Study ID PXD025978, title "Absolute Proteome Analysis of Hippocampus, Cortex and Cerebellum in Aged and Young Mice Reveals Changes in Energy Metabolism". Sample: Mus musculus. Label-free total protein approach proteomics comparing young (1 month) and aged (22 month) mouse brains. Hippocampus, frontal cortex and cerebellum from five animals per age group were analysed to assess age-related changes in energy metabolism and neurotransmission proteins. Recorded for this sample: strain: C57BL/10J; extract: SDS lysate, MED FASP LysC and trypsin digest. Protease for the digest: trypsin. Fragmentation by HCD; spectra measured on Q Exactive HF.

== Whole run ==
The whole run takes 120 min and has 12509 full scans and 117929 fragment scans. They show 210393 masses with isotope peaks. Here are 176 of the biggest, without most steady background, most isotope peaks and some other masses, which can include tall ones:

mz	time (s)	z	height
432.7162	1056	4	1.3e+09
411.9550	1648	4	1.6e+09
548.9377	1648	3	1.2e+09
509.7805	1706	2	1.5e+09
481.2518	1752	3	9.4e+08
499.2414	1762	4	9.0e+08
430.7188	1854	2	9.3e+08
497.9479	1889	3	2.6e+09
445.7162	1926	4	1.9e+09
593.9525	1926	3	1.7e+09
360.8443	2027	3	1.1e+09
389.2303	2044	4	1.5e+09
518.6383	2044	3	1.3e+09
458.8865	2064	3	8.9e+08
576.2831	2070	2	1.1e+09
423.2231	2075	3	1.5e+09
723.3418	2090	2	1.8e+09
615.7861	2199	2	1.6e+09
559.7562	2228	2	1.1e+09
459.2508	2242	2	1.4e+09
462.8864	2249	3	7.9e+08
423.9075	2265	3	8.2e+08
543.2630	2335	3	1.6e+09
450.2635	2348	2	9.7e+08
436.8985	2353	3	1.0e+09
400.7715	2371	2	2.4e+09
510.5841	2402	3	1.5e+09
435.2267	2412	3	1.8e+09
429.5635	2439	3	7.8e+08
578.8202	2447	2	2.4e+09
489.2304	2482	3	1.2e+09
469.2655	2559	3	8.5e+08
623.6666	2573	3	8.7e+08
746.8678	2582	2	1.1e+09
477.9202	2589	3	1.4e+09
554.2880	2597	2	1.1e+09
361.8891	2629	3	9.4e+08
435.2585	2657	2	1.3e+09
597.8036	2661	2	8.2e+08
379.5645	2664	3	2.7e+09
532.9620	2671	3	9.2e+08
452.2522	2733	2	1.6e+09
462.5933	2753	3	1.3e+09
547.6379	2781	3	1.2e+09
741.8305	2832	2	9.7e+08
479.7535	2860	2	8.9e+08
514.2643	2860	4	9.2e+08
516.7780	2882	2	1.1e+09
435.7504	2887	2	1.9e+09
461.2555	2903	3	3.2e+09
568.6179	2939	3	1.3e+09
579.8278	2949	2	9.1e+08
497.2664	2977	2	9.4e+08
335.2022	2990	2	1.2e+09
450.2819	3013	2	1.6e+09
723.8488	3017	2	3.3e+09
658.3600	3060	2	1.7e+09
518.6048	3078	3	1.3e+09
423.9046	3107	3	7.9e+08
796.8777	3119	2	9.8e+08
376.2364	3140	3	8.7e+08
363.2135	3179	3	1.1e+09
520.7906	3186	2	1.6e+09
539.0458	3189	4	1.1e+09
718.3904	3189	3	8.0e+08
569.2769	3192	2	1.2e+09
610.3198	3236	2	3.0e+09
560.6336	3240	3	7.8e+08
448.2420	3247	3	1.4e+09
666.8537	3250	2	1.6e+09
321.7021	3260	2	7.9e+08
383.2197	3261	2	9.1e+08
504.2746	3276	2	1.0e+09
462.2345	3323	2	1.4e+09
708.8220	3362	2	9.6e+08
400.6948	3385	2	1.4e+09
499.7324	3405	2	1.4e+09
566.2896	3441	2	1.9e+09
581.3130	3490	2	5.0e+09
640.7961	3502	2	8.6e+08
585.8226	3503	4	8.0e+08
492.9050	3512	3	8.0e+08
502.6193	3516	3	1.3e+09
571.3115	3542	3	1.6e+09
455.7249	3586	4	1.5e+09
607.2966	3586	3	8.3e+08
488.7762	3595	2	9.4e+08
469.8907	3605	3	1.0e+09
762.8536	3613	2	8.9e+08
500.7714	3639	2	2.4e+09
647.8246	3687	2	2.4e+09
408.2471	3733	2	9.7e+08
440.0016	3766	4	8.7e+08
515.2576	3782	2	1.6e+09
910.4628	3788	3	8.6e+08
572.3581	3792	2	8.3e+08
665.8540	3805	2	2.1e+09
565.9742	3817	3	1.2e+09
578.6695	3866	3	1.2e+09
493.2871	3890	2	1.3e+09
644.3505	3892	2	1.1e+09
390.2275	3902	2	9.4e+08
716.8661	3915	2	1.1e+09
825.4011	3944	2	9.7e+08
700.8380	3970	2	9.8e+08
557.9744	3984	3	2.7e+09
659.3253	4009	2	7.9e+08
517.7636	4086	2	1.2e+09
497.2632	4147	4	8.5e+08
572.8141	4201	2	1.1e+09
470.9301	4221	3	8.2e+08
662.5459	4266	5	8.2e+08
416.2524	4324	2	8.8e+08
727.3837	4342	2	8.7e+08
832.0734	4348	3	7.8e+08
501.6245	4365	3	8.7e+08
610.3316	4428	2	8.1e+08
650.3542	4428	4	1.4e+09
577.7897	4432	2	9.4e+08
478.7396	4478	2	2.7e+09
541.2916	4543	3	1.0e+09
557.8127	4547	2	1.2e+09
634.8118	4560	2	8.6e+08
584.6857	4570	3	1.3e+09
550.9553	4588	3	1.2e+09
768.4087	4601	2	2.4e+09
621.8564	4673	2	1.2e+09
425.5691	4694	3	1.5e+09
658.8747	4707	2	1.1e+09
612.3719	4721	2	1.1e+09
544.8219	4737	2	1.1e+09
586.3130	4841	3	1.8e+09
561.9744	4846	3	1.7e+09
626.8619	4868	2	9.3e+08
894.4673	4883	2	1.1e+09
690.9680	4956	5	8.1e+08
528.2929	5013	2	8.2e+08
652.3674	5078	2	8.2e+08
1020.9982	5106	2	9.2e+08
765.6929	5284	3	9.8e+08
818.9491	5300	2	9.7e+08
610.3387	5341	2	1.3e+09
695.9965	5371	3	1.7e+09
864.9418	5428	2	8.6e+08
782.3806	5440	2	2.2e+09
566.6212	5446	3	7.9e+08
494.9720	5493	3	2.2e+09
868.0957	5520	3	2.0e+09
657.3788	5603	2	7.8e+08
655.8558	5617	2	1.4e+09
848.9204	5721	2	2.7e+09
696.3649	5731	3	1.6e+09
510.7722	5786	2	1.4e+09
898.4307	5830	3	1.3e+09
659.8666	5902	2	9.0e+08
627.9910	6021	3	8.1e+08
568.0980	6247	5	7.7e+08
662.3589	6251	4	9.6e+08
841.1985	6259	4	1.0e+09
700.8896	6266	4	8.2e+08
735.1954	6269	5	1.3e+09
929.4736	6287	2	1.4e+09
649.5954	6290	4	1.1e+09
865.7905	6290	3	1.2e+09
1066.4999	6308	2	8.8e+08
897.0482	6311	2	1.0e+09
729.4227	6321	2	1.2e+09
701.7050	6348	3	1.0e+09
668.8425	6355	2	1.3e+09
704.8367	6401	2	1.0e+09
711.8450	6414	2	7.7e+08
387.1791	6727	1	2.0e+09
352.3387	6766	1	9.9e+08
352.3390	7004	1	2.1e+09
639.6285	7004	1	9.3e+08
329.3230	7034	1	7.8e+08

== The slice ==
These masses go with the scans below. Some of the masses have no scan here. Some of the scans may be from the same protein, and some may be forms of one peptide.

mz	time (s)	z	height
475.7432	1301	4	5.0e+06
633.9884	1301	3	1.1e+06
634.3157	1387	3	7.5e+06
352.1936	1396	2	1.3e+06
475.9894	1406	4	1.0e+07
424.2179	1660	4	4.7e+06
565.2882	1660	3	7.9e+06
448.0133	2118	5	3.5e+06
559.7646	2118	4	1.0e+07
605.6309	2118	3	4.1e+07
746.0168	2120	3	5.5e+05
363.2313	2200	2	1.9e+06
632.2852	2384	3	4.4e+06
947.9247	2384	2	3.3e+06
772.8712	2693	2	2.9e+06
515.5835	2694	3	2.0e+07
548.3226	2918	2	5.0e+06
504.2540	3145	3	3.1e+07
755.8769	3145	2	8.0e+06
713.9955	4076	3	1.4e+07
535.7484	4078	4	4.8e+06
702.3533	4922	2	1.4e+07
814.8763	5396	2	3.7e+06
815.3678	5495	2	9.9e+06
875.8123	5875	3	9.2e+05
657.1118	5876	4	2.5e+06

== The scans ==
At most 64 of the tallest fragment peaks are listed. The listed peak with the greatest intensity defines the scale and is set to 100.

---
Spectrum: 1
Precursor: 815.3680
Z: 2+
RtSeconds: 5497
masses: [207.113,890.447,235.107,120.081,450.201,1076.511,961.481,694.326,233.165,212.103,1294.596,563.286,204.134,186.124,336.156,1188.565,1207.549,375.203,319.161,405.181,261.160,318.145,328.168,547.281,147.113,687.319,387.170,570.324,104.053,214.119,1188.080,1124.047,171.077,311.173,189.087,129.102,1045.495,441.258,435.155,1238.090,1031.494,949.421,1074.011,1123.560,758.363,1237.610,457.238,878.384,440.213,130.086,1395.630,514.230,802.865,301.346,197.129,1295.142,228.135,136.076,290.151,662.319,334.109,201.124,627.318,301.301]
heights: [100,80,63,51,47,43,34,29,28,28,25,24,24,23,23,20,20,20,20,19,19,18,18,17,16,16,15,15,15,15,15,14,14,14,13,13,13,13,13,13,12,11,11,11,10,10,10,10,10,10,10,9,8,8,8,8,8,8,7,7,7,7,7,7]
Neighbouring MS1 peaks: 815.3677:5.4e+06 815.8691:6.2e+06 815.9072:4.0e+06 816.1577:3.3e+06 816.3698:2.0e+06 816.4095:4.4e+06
Marked peaks: y1 +K 147.113, y2 +G 204.134, y3 +N(deam) 319.161, y4 +M 450.201, y5 +I 563.286, y6 +M 694.326, y8 +PV 890.447, y9 +A 961.481, y10 +D 1076.511, y11 +M 1207.549, y13 +TS 1395.630, b2 +SF 235.107, b3 +T 336.156, y1-H2O 129.102, y1-NH3 130.086, y2-H2O 186.124, b3-H2O 318.145, b4-H2O 405.181, a2 207.113, internal TS-H2O 171.077, internal TS 189.087, internal PV 197.129, internal PVM 328.168, internal SMD 334.109, internal TSMD 435.155, internal PVMIMN(deam) 687.319, imm M 104.053, imm F 120.081
Sequence: SFTSMDAPVMIMN(deam)GK, 99%
Source protein: Gamma-adducin (Add3, Q9QYB5)

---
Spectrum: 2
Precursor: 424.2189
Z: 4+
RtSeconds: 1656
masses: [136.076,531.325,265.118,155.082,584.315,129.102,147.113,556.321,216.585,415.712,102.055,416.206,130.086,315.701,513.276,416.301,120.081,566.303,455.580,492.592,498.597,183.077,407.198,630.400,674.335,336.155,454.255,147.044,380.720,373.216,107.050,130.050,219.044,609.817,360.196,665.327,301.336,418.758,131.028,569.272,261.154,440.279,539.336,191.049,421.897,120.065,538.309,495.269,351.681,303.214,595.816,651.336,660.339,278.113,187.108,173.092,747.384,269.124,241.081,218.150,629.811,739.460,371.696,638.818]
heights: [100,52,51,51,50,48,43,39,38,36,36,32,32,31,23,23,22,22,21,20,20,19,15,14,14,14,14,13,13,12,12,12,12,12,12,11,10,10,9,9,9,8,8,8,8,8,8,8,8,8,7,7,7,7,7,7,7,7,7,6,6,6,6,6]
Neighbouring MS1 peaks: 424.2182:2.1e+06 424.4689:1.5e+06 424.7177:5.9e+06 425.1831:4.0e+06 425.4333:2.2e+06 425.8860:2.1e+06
Marked peaks: y1 +K 147.113, y2 +A 218.150, y7++ 380.720, y8++ +F 454.255, y11+++ +RAE 421.897, y12+++ +T 455.580, y13++ +E 747.384, y13+++ 498.597, y1-H2O 129.102, y1-NH3 130.086, b2-H2O 183.077, b5-H2O 569.272, a1 102.055, a2 173.092, imm F 120.081
Sequence: EAETRAEFAERSVAK, 99%
Source protein: Tropomyosin alpha-3 chain (Tpm3, P21107) (or a close relative)

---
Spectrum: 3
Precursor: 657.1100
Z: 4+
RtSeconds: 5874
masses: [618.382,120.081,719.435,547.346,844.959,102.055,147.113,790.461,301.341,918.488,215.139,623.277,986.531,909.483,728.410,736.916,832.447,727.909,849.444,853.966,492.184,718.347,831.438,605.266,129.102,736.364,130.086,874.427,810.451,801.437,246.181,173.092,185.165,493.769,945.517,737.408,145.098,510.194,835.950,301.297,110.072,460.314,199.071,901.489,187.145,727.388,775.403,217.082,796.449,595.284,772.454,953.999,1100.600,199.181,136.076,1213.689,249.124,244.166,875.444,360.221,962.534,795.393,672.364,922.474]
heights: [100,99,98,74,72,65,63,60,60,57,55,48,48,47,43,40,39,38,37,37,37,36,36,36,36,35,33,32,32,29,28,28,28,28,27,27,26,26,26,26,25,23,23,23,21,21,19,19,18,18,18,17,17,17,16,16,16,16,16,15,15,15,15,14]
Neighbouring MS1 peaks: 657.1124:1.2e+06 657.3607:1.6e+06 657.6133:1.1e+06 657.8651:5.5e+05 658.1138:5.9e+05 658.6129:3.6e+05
Marked peaks: y1 +K 147.113, y2 +V 246.181, y4 +TL 460.314, y5 +S 547.346, y6 +A 618.382, y7 +T 719.435, y7++ 360.221, y8 +A 790.461, y16++ 832.447, b4 510.194, b5 +I 623.277, b6 +I 736.364, b7 +I 849.444, b8 +I 962.534, b13++ 736.916, b14++ +F 810.451, b15++ +S 853.966, b16++ +E 918.488, b17++ +A 953.999, y1-H2O 129.102, y1-NH3 130.086, y8-H2O 772.454, y9-H2O 901.489, b4-H2O 492.184, b5-H2O 605.266, b6-H2O 718.347, b7-H2O 831.438, b8-NH3 945.517, b13-H2O++ 727.909, b13-NH3++ 728.410, b14-H2O++ 801.437, b15-H2O++ 844.959, b16-H2O++ 909.483, a1 102.055, a5 595.284, internal AT-CO 145.098, internal AT 173.092, internal TL-CO 187.145, internal SE-H2O 199.071, internal TL 215.139, internal SE 217.082, imm H 110.072, imm F 120.081
Sequence: EQDHIIIIPRGLSFSEATASTLVK, 99%
Source protein: Gamma-adducin (Add3, Q9QYB5)

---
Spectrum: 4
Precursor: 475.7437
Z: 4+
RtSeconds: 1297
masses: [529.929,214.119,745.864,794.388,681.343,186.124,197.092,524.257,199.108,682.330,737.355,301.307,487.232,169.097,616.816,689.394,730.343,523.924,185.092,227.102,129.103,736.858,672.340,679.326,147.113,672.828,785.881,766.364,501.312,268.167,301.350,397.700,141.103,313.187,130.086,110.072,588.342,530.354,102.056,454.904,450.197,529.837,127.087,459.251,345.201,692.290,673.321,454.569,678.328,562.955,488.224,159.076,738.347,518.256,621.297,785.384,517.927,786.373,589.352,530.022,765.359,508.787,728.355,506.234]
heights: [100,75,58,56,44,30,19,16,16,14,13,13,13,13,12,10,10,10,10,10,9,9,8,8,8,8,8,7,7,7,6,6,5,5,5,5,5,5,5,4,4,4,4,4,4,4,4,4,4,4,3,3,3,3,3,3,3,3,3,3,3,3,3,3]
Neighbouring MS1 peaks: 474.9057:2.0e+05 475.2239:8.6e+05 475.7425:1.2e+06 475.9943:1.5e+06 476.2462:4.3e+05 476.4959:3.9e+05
Marked peaks: y1 +K 147.113, y4 +PRT 501.312, y5 +S 588.342, y6 +T 689.394, y6++ 345.201, y11++ 616.816, y12++ +E 681.343, y12+++ 454.569, y13++ +E 745.864, y14++ +P 794.388, y14+++ 529.929, y14++++ 397.700, y15+++ +V 562.955, b2 +VN 214.119, b3 +V 313.187, y1-H2O 129.103, y1-NH3 130.086, y12-H2O++ 672.340, y12-NH3++ 672.828, y13-H2O++ 736.858, y14-H2O++ 785.384, y14-NH3++ 785.881, b2-NH3 197.092, a2 186.124, internal SP 185.092, internal PE-CO 199.108, internal PE 227.102, imm E 102.056, y12+++ 13C 454.904, y13-H2O++ 13C 737.355
Sequence: VNVPEESRNGETSPRTK, 99%
Source protein: Gamma-adducin (Add3, Q9QYB5)

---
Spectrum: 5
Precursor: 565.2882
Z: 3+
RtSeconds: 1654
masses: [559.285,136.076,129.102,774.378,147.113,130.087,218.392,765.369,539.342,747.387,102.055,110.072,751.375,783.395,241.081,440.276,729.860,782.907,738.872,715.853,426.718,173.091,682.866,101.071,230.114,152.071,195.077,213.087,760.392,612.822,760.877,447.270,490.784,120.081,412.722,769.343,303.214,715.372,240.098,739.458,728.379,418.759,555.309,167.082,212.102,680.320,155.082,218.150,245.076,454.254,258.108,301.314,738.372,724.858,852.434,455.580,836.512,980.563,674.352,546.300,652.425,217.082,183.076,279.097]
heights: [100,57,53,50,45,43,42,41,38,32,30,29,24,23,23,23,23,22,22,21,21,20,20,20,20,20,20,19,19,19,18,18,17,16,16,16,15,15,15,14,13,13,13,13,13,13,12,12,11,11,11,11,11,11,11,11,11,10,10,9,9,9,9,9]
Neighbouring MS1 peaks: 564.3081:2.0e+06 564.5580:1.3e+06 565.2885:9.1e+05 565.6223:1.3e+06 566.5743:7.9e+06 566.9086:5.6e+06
The same neutral mass as scan 2, in a different charge state and at about the same time. The peaks in common include scan 2's y1, y2, y8++, y12+++ and y13++.
Marked peaks: y1 +K 147.113, y2 +A 218.150, y8++ 454.254, y12++ 682.866, y12+++ 455.580, y13++ +E 747.387, y14++ +A 782.907, b14++ 774.378, y1-H2O 129.102, y1-NH3 130.087, y12-NH3++ 674.352, b2-H2O 183.076, b7-H2O 769.343, b12-H2O++ 680.320, b13-H2O++ 729.860, b14-H2O++ 765.369, a1 102.055, a2 173.091, precursor-H2O+++ 559.285, imm F 120.081
Sequence: EAETRAEFAERSVAK, 90%
Source protein: Tropomyosin alpha-3 chain (Tpm3, P21107) (or a close relative)

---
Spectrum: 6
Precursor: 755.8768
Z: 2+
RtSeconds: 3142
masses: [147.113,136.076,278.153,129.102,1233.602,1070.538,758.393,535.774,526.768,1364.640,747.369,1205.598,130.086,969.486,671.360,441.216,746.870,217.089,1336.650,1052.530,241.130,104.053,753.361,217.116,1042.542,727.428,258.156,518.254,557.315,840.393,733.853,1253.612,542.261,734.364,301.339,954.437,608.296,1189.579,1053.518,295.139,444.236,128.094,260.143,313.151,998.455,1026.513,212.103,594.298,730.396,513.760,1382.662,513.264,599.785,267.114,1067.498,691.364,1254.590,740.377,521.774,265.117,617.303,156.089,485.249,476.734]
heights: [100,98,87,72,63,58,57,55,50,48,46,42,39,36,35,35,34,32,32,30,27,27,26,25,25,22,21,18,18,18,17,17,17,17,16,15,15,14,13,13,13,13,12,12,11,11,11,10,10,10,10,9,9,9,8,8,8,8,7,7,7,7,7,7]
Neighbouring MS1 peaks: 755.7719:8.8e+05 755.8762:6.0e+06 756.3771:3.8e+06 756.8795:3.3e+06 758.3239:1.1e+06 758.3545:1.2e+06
Marked peaks: y1 +K 147.113, y2 +M 278.153, y3 +Y 441.216, y4 +T 542.261, y6 +PN 753.361, y7 +S 840.393, y8 +N 954.437, y10 +WL 1253.612, b2 +TR 258.156, b3 +W 444.236, b4 +L 557.315, b5 +N 671.360, b6 +S 758.393, b8 +PN 969.486, b8++ 485.249, b9 +T 1070.538, b9++ 535.774, b10 +Y 1233.602, b10++ 617.303, b11 +M 1364.640, y1-H2O 129.102, y1-NH3 130.086, y2-H2O 260.143, b2-NH3 241.130, b6-H2O 740.377, b8-NH3++ 476.734, b9-H2O 1052.530, b9-NH3 1053.518, b9-H2O++ 526.768, b10-H2O++ 608.296, a6 730.396, a9 1042.542, a10 1205.598, a11 1336.650, precursor-H2O++ 746.870, precursor-NH3++ 747.369, internal PN 212.103, internal TY 265.117, internal PNT-H2O 295.139, internal PNT 313.151, imm M 104.053, imm Y 136.076
Sequence: TRWLNSPNTYMK, 99%
Source protein: Gamma-adducin (Add3, Q9QYB5)

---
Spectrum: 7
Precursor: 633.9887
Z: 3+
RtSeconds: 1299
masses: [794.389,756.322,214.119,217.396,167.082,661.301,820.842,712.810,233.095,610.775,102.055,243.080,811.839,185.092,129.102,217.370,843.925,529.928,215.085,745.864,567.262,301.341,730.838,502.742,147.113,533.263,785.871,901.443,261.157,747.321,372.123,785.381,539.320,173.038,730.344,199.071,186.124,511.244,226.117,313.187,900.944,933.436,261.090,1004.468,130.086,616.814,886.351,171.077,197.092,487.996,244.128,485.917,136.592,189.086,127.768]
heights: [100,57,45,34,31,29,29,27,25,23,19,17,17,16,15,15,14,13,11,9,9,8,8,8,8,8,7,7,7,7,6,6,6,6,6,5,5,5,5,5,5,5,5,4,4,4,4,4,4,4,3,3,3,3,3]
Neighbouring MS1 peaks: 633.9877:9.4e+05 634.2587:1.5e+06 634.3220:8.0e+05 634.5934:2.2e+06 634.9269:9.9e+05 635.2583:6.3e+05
The same neutral mass as scan 4, in a different charge state and at about the same time. The peaks in common include that scan's b2, b3, y1, y13++, y14++ and y14+++.
Marked peaks: y1 +K 147.113, y13++ 745.864, y14++ +P 794.389, y14+++ 529.928, y15++ +V 843.925, y16++ +N 900.944, b2 +VN 214.119, b3 +V 313.187, y1-H2O 129.102, y1-NH3 130.086, y14-H2O++ 785.381, y14-NH3++ 785.871, b2-NH3 197.092, a2 186.124, imm E 102.055, y16++ 13C 901.443
Sequence: VNVPEESRNGETSPRTK, 90%
Source protein: Gamma-adducin (Add3, Q9QYB5)

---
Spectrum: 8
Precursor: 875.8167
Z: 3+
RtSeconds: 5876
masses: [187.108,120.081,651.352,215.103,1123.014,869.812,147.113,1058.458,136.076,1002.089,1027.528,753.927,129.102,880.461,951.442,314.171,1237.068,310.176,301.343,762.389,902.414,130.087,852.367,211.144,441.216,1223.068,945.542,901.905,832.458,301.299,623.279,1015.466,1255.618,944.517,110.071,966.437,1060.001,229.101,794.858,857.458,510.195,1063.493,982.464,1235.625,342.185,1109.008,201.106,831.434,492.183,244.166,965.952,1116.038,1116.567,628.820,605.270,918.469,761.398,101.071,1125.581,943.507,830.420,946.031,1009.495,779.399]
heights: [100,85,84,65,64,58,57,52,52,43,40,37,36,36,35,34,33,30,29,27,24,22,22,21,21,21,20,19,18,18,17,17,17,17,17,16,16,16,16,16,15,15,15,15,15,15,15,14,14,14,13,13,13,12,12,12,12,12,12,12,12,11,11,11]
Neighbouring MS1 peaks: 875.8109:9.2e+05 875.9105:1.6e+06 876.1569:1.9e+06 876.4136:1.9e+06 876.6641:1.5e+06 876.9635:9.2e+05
Same neutral mass as scan 3, in a different charge state and at about the same time. Shared peaks include scan 3's b4, b5, y1 and y16++.
Marked peaks: y1 +K 147.113, y16++ 832.458, y18++ +II 945.542, y19++ +I 1002.089, b4 510.195, b5 +I 623.279, y1-H2O 129.102, y1-NH3 130.087, b4-H2O 492.183, b5-H2O 605.270, b7-H2O 831.434, b8-H2O 944.517, b21-NH3++ 1125.581, precursor-H2O+++ 869.812, imm Q 101.071, imm H 110.071, imm F 120.081
Sequence: EQDHIIIIPRGLSFSEATASTLVK, 90%
Source protein: Gamma-adducin (Add3, Q9QYB5)
Probably mixed in: DVVVDLVCYRRNGHNEMDEPMFTQPLMYK/4 at m/z 875.66, with b2 215.103, y2 310.176, b3 314.171, y3 441.216, y5 651.352, y7 880.461, y8 1027.528, y10 1255.618

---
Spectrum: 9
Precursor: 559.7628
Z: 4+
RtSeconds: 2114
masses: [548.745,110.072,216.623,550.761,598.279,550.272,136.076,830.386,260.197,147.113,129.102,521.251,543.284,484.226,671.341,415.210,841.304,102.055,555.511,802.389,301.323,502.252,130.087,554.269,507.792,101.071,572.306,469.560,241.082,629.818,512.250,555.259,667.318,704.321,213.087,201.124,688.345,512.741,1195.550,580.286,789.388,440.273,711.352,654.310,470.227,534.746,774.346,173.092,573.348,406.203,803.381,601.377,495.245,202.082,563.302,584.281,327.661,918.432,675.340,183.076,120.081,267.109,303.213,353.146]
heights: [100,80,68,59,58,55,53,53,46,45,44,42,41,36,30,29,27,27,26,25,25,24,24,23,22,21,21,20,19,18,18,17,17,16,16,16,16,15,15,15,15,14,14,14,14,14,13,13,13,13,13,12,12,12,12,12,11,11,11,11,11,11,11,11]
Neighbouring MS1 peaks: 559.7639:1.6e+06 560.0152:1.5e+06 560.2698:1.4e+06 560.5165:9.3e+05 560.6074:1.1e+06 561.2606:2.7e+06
Marked peaks: y1 +K 147.113, y2 +R 303.213, y3 +H 440.273, y4 +C 543.284, y5 +Q 671.341, y7++ +GT 415.210, y9++ +PD 521.251, y12+++ +HEV 469.560, b4 580.286, b5 +S 667.318, b6 +Y 830.386, b7++ +H 484.226, b8++ +E 548.745, b9 +V 1195.550, b9++ 598.279, b11++ +PD 704.321, y1-H2O 129.102, y1-NH3 130.087, y5-NH3 654.310, y5-NH3++ 327.661, y7-H2O++ 406.203, y9-H2O++ 512.250, y9-NH3++ 512.741, b13-H2O++ 774.346, a6 802.389, precursor-H2O++++ 555.259, precursor-NH3++++ 555.511, internal PD 213.087, internal HE 267.109, imm Q 101.071, imm E 102.055, imm H 110.072, imm F 120.081, imm Y 136.076
Sequence: RFFESYHEVPDGTQCHRK, 99%
Source protein: NADH dehydrogenase [ubiquinone] 1 alpha subcomplex subunit 11 (Ndufa11, Q9D8B4)

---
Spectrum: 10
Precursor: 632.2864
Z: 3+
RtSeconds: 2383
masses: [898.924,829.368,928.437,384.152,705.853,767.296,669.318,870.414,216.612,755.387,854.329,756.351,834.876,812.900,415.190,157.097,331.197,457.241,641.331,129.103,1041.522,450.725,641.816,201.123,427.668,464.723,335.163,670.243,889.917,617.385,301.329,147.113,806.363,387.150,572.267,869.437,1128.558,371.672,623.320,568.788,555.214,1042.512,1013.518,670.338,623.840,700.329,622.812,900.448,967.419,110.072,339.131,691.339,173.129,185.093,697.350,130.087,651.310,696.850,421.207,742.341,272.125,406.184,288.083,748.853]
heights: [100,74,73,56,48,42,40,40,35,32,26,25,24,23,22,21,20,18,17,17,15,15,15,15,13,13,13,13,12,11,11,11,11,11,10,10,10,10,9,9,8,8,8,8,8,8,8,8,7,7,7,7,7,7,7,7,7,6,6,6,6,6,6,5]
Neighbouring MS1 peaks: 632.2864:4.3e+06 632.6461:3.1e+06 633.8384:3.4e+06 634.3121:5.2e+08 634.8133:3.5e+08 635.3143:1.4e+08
Marked peaks: y1 +K 147.113, y3 +PS 331.197, y5 +GS(ph) 555.214, y6 +D 670.243, y7 +P 767.296, y7++ 384.152, y8 +S 854.329, y8++ 427.668, y9 +L 967.419, b2 +SP 185.093, b6 700.329, b7 +E 829.368, b7++ 415.190, b8 +V 928.437, b8++ 464.723, b9 +L 1041.522, b10 +S 1128.558, y1-H2O 129.103, y1-NH3 130.087, y5-H3PO4 457.241, y6-H3PO4 572.267, y7-H3PO4 669.318, y7-H3PO4++ 335.163, y8-H3PO4 756.351, y9-H3PO4 869.437, b7-H2O++ 406.184, a2 157.097, a8 900.448, internal LS-CO 173.129, internal LS 201.123, internal PERTEE 742.341
Sequence: SPERTEEVLSPDGS(ph)PSK, 90%; else SPERTEEVLSPDGSPS(ph)K, 5%
The doubt is over which residue is modified.
Source protein: Gamma-adducin (Add3, Q9QYB5)

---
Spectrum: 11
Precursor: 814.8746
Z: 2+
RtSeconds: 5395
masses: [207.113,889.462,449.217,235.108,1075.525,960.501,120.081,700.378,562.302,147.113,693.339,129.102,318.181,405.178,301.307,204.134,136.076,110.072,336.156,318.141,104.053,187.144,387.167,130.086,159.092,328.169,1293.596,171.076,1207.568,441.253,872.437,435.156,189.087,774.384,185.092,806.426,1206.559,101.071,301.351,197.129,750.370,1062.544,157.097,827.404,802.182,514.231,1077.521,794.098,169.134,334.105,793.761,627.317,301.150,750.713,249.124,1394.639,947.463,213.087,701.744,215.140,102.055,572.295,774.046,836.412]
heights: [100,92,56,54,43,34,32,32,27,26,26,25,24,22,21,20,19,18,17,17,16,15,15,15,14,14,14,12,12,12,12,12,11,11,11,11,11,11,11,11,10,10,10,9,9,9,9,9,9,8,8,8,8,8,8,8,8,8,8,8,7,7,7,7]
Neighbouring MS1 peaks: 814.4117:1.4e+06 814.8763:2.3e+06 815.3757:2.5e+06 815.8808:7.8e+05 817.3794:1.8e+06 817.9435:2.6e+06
Relative to scan 1, the neutral mass is about 0.99 Da lighter. Recurring here: scan 1's b2, b3, y1 and y2. Shifted by that mass: scan 1's y3 to 318.181, y4 to 449.217, y5 to 562.302, y6 to 693.339, y8 to 889.462.
Marked peaks: y1 +K 147.113, y2 +G 204.134, y3 +N 318.181, y4 +M 449.217, y5 +I 562.302, y6 +M 693.339, y8 +PV 889.462, y9 +A 960.501, y10 +D 1075.525, y11 +M 1206.559, y12 +S 1293.596, y13 +T 1394.639, b2 +SF 235.108, b3 +T 336.156, y1-H2O 129.102, y1-NH3 130.086, y3-NH3 301.150, y8-NH3 872.437, b3-H2O 318.141, b4-H2O 405.178, a2 207.113, internal PV-CO 169.134, internal TS-H2O 171.076, internal TS 189.087, internal PV 197.129, internal FT 249.124, internal PVM 328.169, internal SMD 334.105, internal TSMD 435.156, internal PVMI 441.253, internal PVMIM 572.295, imm M 104.053, imm F 120.081, y11 13C 1207.568
Sequence: SFTSMDAPVMIMNGK, 99%
Source protein: Gamma-adducin (Add3, Q9QYB5)

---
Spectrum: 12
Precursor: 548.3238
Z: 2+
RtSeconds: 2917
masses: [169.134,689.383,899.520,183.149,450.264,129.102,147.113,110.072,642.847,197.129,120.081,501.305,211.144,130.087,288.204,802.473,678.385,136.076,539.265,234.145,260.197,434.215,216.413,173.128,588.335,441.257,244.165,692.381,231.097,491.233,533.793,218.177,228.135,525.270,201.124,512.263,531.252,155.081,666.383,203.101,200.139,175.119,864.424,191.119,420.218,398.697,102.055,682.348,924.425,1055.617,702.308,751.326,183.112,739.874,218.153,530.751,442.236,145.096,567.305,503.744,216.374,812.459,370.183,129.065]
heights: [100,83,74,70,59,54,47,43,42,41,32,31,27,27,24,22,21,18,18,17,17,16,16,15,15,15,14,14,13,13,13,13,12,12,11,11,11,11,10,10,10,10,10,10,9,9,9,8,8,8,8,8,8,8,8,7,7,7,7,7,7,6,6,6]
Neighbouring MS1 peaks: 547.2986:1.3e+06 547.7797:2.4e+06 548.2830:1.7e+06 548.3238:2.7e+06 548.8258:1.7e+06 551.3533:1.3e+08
Marked peaks: no ion series assigned
Sequence: not identified

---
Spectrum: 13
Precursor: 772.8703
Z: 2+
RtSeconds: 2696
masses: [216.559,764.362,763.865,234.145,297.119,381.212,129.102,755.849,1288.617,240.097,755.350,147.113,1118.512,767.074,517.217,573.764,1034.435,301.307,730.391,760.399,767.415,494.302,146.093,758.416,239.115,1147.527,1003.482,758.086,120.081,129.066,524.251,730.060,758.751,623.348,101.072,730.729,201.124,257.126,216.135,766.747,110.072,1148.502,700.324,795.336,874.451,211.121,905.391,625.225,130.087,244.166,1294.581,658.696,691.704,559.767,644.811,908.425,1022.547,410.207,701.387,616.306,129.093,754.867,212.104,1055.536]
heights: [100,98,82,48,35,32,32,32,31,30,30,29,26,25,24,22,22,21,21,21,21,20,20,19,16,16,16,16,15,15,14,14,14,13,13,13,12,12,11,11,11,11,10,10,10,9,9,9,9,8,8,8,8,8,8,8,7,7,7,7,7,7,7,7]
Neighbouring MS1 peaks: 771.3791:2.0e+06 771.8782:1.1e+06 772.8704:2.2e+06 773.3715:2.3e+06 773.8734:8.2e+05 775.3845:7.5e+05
Marked peaks: y1 +K 147.113, y2 +S 234.145, y3 +F 381.212, y4 +L 494.302, y5 +E 623.348, y6 +H 760.399, y7 +N 874.451, y8 +E 1003.482, y9 +D 1118.512, y9++ 559.767, y10++ +L 616.306, y11 +G 1288.617, y11++ 644.811, b2 +QQ 257.126, y1-H2O 129.102, y1-NH3 130.087, y2-H2O 216.135, y12-NH3++ 700.324, b2-H2O 239.115, b2-NH3 240.097, b3-NH3 297.119, b4-NH3 410.207, b5-H2O 524.251, b8-NH3 905.391, b9-NH3 1034.435, b9-H2O++ 517.217, b10-H2O++ 573.764, b11-NH3 1294.581, a1 101.072, precursor-H2O++ 763.865, precursor-NH3++ 764.362, imm H 110.072, imm F 120.081
Sequence: QQGLDENHELFSK, 99%
Source protein: a variant or close relative of Gamma-adducin (Add3, Q9QYB5)

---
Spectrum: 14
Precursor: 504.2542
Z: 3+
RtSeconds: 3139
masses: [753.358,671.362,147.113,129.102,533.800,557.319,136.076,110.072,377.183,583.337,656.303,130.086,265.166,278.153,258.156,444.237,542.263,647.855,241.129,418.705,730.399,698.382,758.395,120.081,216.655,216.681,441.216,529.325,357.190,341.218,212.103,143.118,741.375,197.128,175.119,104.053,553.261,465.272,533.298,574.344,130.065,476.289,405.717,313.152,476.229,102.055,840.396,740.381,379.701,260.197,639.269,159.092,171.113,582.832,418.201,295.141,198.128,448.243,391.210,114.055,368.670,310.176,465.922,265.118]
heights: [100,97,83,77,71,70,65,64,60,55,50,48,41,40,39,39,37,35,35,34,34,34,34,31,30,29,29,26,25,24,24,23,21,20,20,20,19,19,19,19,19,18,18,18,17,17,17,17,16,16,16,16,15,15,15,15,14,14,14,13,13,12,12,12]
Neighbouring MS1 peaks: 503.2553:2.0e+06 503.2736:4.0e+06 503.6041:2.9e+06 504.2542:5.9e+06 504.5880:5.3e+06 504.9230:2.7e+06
The same neutral mass as scan 6, at another charge and at about the same time. The peaks in common include that scan's b5, b6, y1, y2, y3, y4, y6 and y7.
Marked peaks: y1 +K 147.113, y2 +M 278.153, y3 +Y 441.216, y4 +T 542.263, y5 +N 656.303, y6 +P 753.358, y6++ 377.183, y7 +S 840.396, b2 +TR 258.156, b3 +W 444.237, b4 +L 557.319, b5 +N 671.362, b6 +S 758.395, b6++ 379.701, y1-H2O 129.102, y1-NH3 130.086, y6-NH3++ 368.670, b2-NH3 241.129, b6-H2O 740.381, a4 529.325, a6 730.399, internal PN 212.103, internal TY 265.118, internal PNT-H2O 295.141, internal PNT 313.152, imm M 104.053, imm Y 136.076, imm W 159.092
Sequence: TRWLNSPNTYMK, 99%
Source protein: Gamma-adducin (Add3, Q9QYB5)

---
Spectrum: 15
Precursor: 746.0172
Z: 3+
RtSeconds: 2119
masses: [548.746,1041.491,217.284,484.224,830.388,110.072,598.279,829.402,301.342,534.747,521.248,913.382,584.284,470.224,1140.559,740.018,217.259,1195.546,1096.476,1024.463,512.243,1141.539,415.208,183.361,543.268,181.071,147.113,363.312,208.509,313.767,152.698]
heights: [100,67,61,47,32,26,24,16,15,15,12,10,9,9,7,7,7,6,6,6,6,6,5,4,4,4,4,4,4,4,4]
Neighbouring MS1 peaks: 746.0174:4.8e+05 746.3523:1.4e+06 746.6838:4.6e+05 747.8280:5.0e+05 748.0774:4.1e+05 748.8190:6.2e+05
The same neutral mass as scan 9, in a different charge state and at about the same time. The peaks in common include scan 9's b6, b7++, b8++, b9, b9++, y1, y7++ and y9++.
Marked peaks: y1 +K 147.113, y7 829.402, y7++ 415.208, y9 +PD 1041.491, y9++ 521.248, y10 +V 1140.559, b6 830.388, b7++ +H 484.224, b8 +E 1096.476, b8++ 548.746, b9 +V 1195.546, b9++ 598.279, y9-NH3 1024.463, y9-H2O++ 512.243, precursor-H2O+++ 740.018, imm H 110.072
Sequence: RFFESYHEVPDGTQCHRK, 90%
Source protein: NADH dehydrogenase [ubiquinone] 1 alpha subcomplex subunit 11 (Ndufa11, Q9D8B4)

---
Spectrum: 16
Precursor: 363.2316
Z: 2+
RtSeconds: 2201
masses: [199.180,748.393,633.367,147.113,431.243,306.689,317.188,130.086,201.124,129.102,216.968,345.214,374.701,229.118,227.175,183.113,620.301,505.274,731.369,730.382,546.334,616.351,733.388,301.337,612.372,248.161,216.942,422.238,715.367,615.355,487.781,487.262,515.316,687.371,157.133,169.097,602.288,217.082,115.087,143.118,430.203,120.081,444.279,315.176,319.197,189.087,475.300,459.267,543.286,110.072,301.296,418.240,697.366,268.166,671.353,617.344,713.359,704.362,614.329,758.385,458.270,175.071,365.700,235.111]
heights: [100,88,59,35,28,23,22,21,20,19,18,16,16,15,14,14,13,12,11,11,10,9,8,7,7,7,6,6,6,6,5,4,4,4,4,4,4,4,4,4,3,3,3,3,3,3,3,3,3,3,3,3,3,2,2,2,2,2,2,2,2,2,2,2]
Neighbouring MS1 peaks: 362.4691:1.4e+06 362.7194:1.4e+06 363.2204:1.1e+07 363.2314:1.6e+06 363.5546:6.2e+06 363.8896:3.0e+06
Marked peaks: y1 +K 147.113, y2 +T 248.161, y3 +P 345.214, y4 +V 444.279, y5 +A 515.316, y6 +P 612.372, y6++ 306.689, y1-H2O 129.102, y1-NH3 130.086
Sequence: IPAVPTK, 90%
Source protein: Valine--tRNA ligase, mitochondrial (Vars2, Q3U2A8)
Probably mixed in: LILDSARATK/3 at m/z 363.22, with b2 227.175, y3 319.197, y4 475.300, y5 546.334, y6 633.367, y7 748.393

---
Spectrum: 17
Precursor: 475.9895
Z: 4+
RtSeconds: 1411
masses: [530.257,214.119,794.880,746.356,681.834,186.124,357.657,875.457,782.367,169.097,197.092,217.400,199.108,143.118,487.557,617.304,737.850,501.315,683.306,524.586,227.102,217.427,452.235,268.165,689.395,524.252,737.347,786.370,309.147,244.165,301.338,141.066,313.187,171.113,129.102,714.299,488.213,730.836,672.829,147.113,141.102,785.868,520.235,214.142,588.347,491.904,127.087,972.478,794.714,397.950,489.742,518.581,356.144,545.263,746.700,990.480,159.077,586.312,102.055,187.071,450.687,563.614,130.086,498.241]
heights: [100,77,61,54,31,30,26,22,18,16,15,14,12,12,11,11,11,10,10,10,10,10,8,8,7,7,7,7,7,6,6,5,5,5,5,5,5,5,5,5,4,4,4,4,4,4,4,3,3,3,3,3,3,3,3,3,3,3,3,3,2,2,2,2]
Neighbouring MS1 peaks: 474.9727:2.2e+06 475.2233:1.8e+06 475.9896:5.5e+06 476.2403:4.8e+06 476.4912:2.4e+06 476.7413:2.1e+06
Relative to scan 4, this peptide measures about 0.98 Da heavier. Recurring here: that scan's b2, b3, y1, y4, y5 and y6. Shifted by that mass, divided by the ion's charge: that scan's y12++ to 681.834, y13++ to 746.356, y14++ to 794.880, y14+++ to 530.257.
Marked peaks: y1 +K 147.113, y4 +PRT 501.315, y5 +S 588.347, y6 +T 689.395, y8 +GE 875.457, y9 +N(deam) 990.480, y12++ +ESR 681.834, y13++ +E 746.356, y14++ +P 794.880, y14+++ 530.257, b2 +VN 214.119, b3 +V 313.187, y1-H2O 129.102, y1-NH3 130.086, y9-H2O 972.478, y12-H2O++ 672.829, y14-NH3++ 786.370, b2-NH3 197.092, b7-H2O 737.347, a2 186.124, internal GE-CO 159.077, internal GE 187.071, internal PE-CO 199.108, internal PE 227.102, internal PEE 356.144, internal ESRN(deam) 488.213, imm E 102.055
Sequence: VNVPEESRN(deam)GETSPRTK, 98%
Source protein: Gamma-adducin (Add3, Q9QYB5)

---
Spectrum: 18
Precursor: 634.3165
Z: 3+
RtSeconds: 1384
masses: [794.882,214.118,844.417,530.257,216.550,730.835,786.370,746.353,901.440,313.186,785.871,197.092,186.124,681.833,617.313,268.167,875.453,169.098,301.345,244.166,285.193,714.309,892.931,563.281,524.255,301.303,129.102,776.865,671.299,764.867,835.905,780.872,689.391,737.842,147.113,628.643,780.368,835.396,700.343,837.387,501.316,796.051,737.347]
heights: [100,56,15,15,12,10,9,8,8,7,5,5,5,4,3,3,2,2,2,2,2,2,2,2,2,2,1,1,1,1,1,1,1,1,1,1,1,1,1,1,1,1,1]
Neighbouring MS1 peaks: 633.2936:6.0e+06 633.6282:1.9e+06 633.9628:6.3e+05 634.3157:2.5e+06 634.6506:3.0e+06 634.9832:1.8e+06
The same neutral mass as scan 17, in a different charge state and at about the same time. Recurring here: that scan's y1, y4, y6, y8, y12++, y13++, y14++ and y14+++.
Marked peaks: y1 +K 147.113, y4 +PRT 501.316, y6 +TS 689.391, y8 +GE 875.453, y11++ +SRN(deam) 617.313, y12++ +E 681.833, y13++ +E 746.353, y14++ +P 794.882, y14+++ 530.257, y15++ +V 844.417, y15+++ 563.281, y16++ +N 901.440, b2 +VN 214.118, b3 +V 313.186, y1-H2O 129.102, y13-NH3++ 737.842, y14-H2O++ 785.871, y14-NH3++ 786.370, y15-NH3++ 835.905, y16-NH3++ 892.931, b2-NH3 197.092, b7-H2O 737.347, a2 186.124, a3 285.193, precursor-NH3+++ 628.643, internal PEESRN(deam) 714.309
Sequence: VNVPEESRN(deam)GETSPRTK, 95%
Source protein: Gamma-adducin (Add3, Q9QYB5)

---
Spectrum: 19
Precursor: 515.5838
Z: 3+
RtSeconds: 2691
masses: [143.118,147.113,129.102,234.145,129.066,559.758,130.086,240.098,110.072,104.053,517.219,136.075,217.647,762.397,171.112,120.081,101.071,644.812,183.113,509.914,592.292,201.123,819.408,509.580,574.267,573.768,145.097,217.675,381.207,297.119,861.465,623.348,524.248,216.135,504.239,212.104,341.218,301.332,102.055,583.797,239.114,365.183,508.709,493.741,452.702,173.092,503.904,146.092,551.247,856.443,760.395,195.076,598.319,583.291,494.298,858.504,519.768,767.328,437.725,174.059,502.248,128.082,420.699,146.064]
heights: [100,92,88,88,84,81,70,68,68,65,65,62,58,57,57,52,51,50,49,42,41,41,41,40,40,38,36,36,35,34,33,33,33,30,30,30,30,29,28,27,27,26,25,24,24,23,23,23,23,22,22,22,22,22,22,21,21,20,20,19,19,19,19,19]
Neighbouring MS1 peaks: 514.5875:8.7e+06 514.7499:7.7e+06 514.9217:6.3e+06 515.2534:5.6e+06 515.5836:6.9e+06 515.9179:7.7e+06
Same neutral mass as scan 13, at another charge and at about the same time. Shared peaks include that scan's y1, y2, y4, y5, y6, y9++ and y11++.
Marked peaks: y1 +K 147.113, y2 +S 234.145, y4 +LF 494.298, y5 +E 623.348, y6 +H 760.395, y7++ +N 437.725, y8++ +E 502.248, y9++ +D 559.758, y11++ +GL 644.812, y1-H2O 129.102, y1-NH3 130.086, y2-H2O 216.135, y7-H2O 856.443, y9-NH3++ 551.247, b2-H2O 239.114, b2-NH3 240.098, b3-NH3 297.119, b5-H2O 524.248, b7-H2O 767.328, b8-H2O++ 452.702, b9-H2O++ 517.219, b10-H2O++ 573.768, a1 101.071, precursor-H2O+++ 509.580, precursor-NH3+++ 509.914, internal GL-CO 143.118, internal GL 171.112, imm E 102.055, imm H 110.072, imm F 120.081, b10-H2O++ 13C 574.267
Sequence: QQGLDENHELFSK, 99%
Source protein: a variant or close relative of Gamma-adducin (Add3, Q9QYB5)

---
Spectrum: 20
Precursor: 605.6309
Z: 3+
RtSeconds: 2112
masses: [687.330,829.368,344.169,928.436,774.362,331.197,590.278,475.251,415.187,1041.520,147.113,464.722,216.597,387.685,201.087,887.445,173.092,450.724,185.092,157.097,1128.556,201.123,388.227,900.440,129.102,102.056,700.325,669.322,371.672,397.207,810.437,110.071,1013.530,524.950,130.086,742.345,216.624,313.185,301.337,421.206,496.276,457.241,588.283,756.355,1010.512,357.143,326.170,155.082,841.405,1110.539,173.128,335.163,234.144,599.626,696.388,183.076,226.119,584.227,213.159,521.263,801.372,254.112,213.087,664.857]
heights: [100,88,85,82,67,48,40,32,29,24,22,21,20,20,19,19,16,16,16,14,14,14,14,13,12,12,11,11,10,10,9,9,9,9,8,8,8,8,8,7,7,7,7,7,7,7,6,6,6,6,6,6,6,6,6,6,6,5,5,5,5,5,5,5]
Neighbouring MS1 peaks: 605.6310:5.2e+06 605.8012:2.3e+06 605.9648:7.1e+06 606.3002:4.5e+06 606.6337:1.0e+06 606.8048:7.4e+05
Relative to scan 10, the neutral mass is about 79.97 Da lighter. The peaks in common include that scan's b7, b7++, b8, b8++, b9, b10, y1 and y3. Shifted by that mass, divided by the ion's charge: that scan's y5 to 475.251, y6 to 590.278, y7 to 687.330, y7++ to 344.169, y8 to 774.362.
Marked peaks: y1 +K 147.113, y2 +S 234.144, y3 +P 331.197, y5 +GS 475.251, y6 +D 590.278, y7 +P 687.330, y7++ 344.169, y8 +S 774.362, y8++ 387.685, y9 +L 887.445, b2 +SP 185.092, b6 700.325, b7 +E 829.368, b7++ 415.187, b8 +V 928.436, b8++ 464.722, b9 +L 1041.520, b9++ 521.263, b10 +S 1128.556, y1-H2O 129.102, y1-NH3 130.086, y3-H2O 313.185, y5-H2O 457.241, y7-H2O 669.322, y7-H2O++ 335.163, y8-H2O 756.355, b10-H2O 1110.539, a2 157.097, a7 801.372, a8 900.440, a9 1013.530, precursor-H2O+++ 599.626, internal LS-CO 173.128, internal LS 201.123, internal PD 213.087, internal VL 213.159, internal SPDG 357.143, imm E 102.056
Sequence: SPERTEEVLSPDGSPSK, 99%
Source protein: Gamma-adducin (Add3, Q9QYB5)

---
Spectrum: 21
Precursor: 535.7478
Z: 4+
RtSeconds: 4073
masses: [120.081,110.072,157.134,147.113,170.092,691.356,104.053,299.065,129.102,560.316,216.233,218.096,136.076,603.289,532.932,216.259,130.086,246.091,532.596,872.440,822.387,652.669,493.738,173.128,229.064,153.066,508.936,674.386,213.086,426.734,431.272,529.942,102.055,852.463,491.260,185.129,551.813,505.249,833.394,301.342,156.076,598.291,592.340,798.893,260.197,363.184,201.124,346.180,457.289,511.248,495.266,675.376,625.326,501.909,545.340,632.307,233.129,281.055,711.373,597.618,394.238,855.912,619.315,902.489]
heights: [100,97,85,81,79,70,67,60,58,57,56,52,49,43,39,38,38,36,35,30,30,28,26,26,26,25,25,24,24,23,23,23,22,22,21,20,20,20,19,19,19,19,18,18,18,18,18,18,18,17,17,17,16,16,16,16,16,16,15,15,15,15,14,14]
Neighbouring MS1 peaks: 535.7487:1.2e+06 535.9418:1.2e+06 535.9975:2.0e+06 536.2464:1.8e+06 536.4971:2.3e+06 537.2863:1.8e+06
Marked peaks: y1 +K 147.113, y3 +QR 431.272, y4 +E 560.316, y5 +M 691.356, y5++ 346.180, y6 +M 822.387, y12+++ 532.596, y13++ +D 855.912, y14+++ +P 603.289, y15+++ +S 632.307, b2 +NM 246.091, y1-H2O 129.102, y1-NH3 130.086, b2-NH3 229.064, a2 218.096, imm E 102.055, imm M 104.053, imm F 120.081, y12+++ 13C 532.932
Sequence: NMSPDLRQDFNMMEQRK, 99%
Source protein: Gamma-adducin (Add3, Q9QYB5)

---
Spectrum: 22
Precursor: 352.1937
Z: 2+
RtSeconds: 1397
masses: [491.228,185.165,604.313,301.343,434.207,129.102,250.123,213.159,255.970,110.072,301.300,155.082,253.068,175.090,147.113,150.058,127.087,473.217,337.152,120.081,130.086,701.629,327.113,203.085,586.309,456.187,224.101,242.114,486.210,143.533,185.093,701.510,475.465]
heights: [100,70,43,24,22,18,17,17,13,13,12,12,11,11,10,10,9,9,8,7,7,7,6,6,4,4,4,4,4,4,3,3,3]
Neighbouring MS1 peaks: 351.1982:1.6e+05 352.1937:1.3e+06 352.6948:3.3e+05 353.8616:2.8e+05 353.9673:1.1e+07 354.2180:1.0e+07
Marked peaks: y1 +K 147.113, y2 +C 250.123, y3 +S 337.152, y4 +P 434.207, y5 +G 491.228, y6 +L 604.313, b2 +VL 213.159, y1-H2O 129.102, y1-NH3 130.086, y5-H2O 473.217, a2 185.165, internal GP-CO 127.087, internal GP 155.082, internal PS 185.093, internal GPS-H2O 224.101, internal GPS 242.114
Sequence: VLGPSCK, 99%
Source protein: Gamma-adducin (Add3, Q9QYB5)

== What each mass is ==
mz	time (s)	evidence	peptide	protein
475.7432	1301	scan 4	VNVPEESRNGETSPRTK	Add3
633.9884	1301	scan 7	VNVPEESRNGETSPRTK	Add3
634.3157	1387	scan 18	VNVPEESRN(deam)GETSPRTK	Add3
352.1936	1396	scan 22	VLGPSCK	Add3
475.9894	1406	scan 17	VNVPEESRN(deam)GETSPRTK	Add3
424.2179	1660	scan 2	EAETRAEFAERSVAK	Tpm3 (or a close relative)
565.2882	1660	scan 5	EAETRAEFAERSVAK	Tpm3 (or a close relative)
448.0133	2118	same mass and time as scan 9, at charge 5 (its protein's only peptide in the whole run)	RFFESYHEVPDGTQCHRK	Ndufa11 (rests on one peptide)
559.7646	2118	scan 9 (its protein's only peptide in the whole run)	RFFESYHEVPDGTQCHRK	Ndufa11 (rests on one peptide)
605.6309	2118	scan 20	SPERTEEVLSPDGSPSK	Add3
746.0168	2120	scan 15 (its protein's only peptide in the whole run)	RFFESYHEVPDGTQCHRK	Ndufa11 (rests on one peptide)
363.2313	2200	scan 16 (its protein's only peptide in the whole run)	IPAVPTK	Vars2 (rests on one peptide)
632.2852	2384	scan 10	SPERTEEVLSPDGS(ph)PSK (site uncertain)	Add3
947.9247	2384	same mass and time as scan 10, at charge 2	SPERTEEVLSPDGS(ph)PSK (site uncertain)	Add3
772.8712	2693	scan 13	QQGLDENHELFSK	a variant or close relative of Add3
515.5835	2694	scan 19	QQGLDENHELFSK	a variant or close relative of Add3
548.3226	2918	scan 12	unknown	-
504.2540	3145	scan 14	TRWLNSPNTYMK	Add3
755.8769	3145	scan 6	TRWLNSPNTYMK	Add3
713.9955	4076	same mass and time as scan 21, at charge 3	NMSPDLRQDFNMMEQRK	Add3
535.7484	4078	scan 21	NMSPDLRQDFNMMEQRK	Add3
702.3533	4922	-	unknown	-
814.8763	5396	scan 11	SFTSMDAPVMIMNGK	Add3
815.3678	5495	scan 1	SFTSMDAPVMIMN(deam)GK	Add3
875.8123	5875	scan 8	EQDHIIIIPRGLSFSEATASTLVK	Add3
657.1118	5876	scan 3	EQDHIIIIPRGLSFSEATASTLVK	Add3

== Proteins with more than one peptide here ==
- Scans 1, 3, 4, 6, 7, 8, 10, 11, 13, 14, 17, 18, 19, 20, 21 and 22: 8 peptides of Gamma-adducin (Add3, Q9QYB5) or of its close relatives.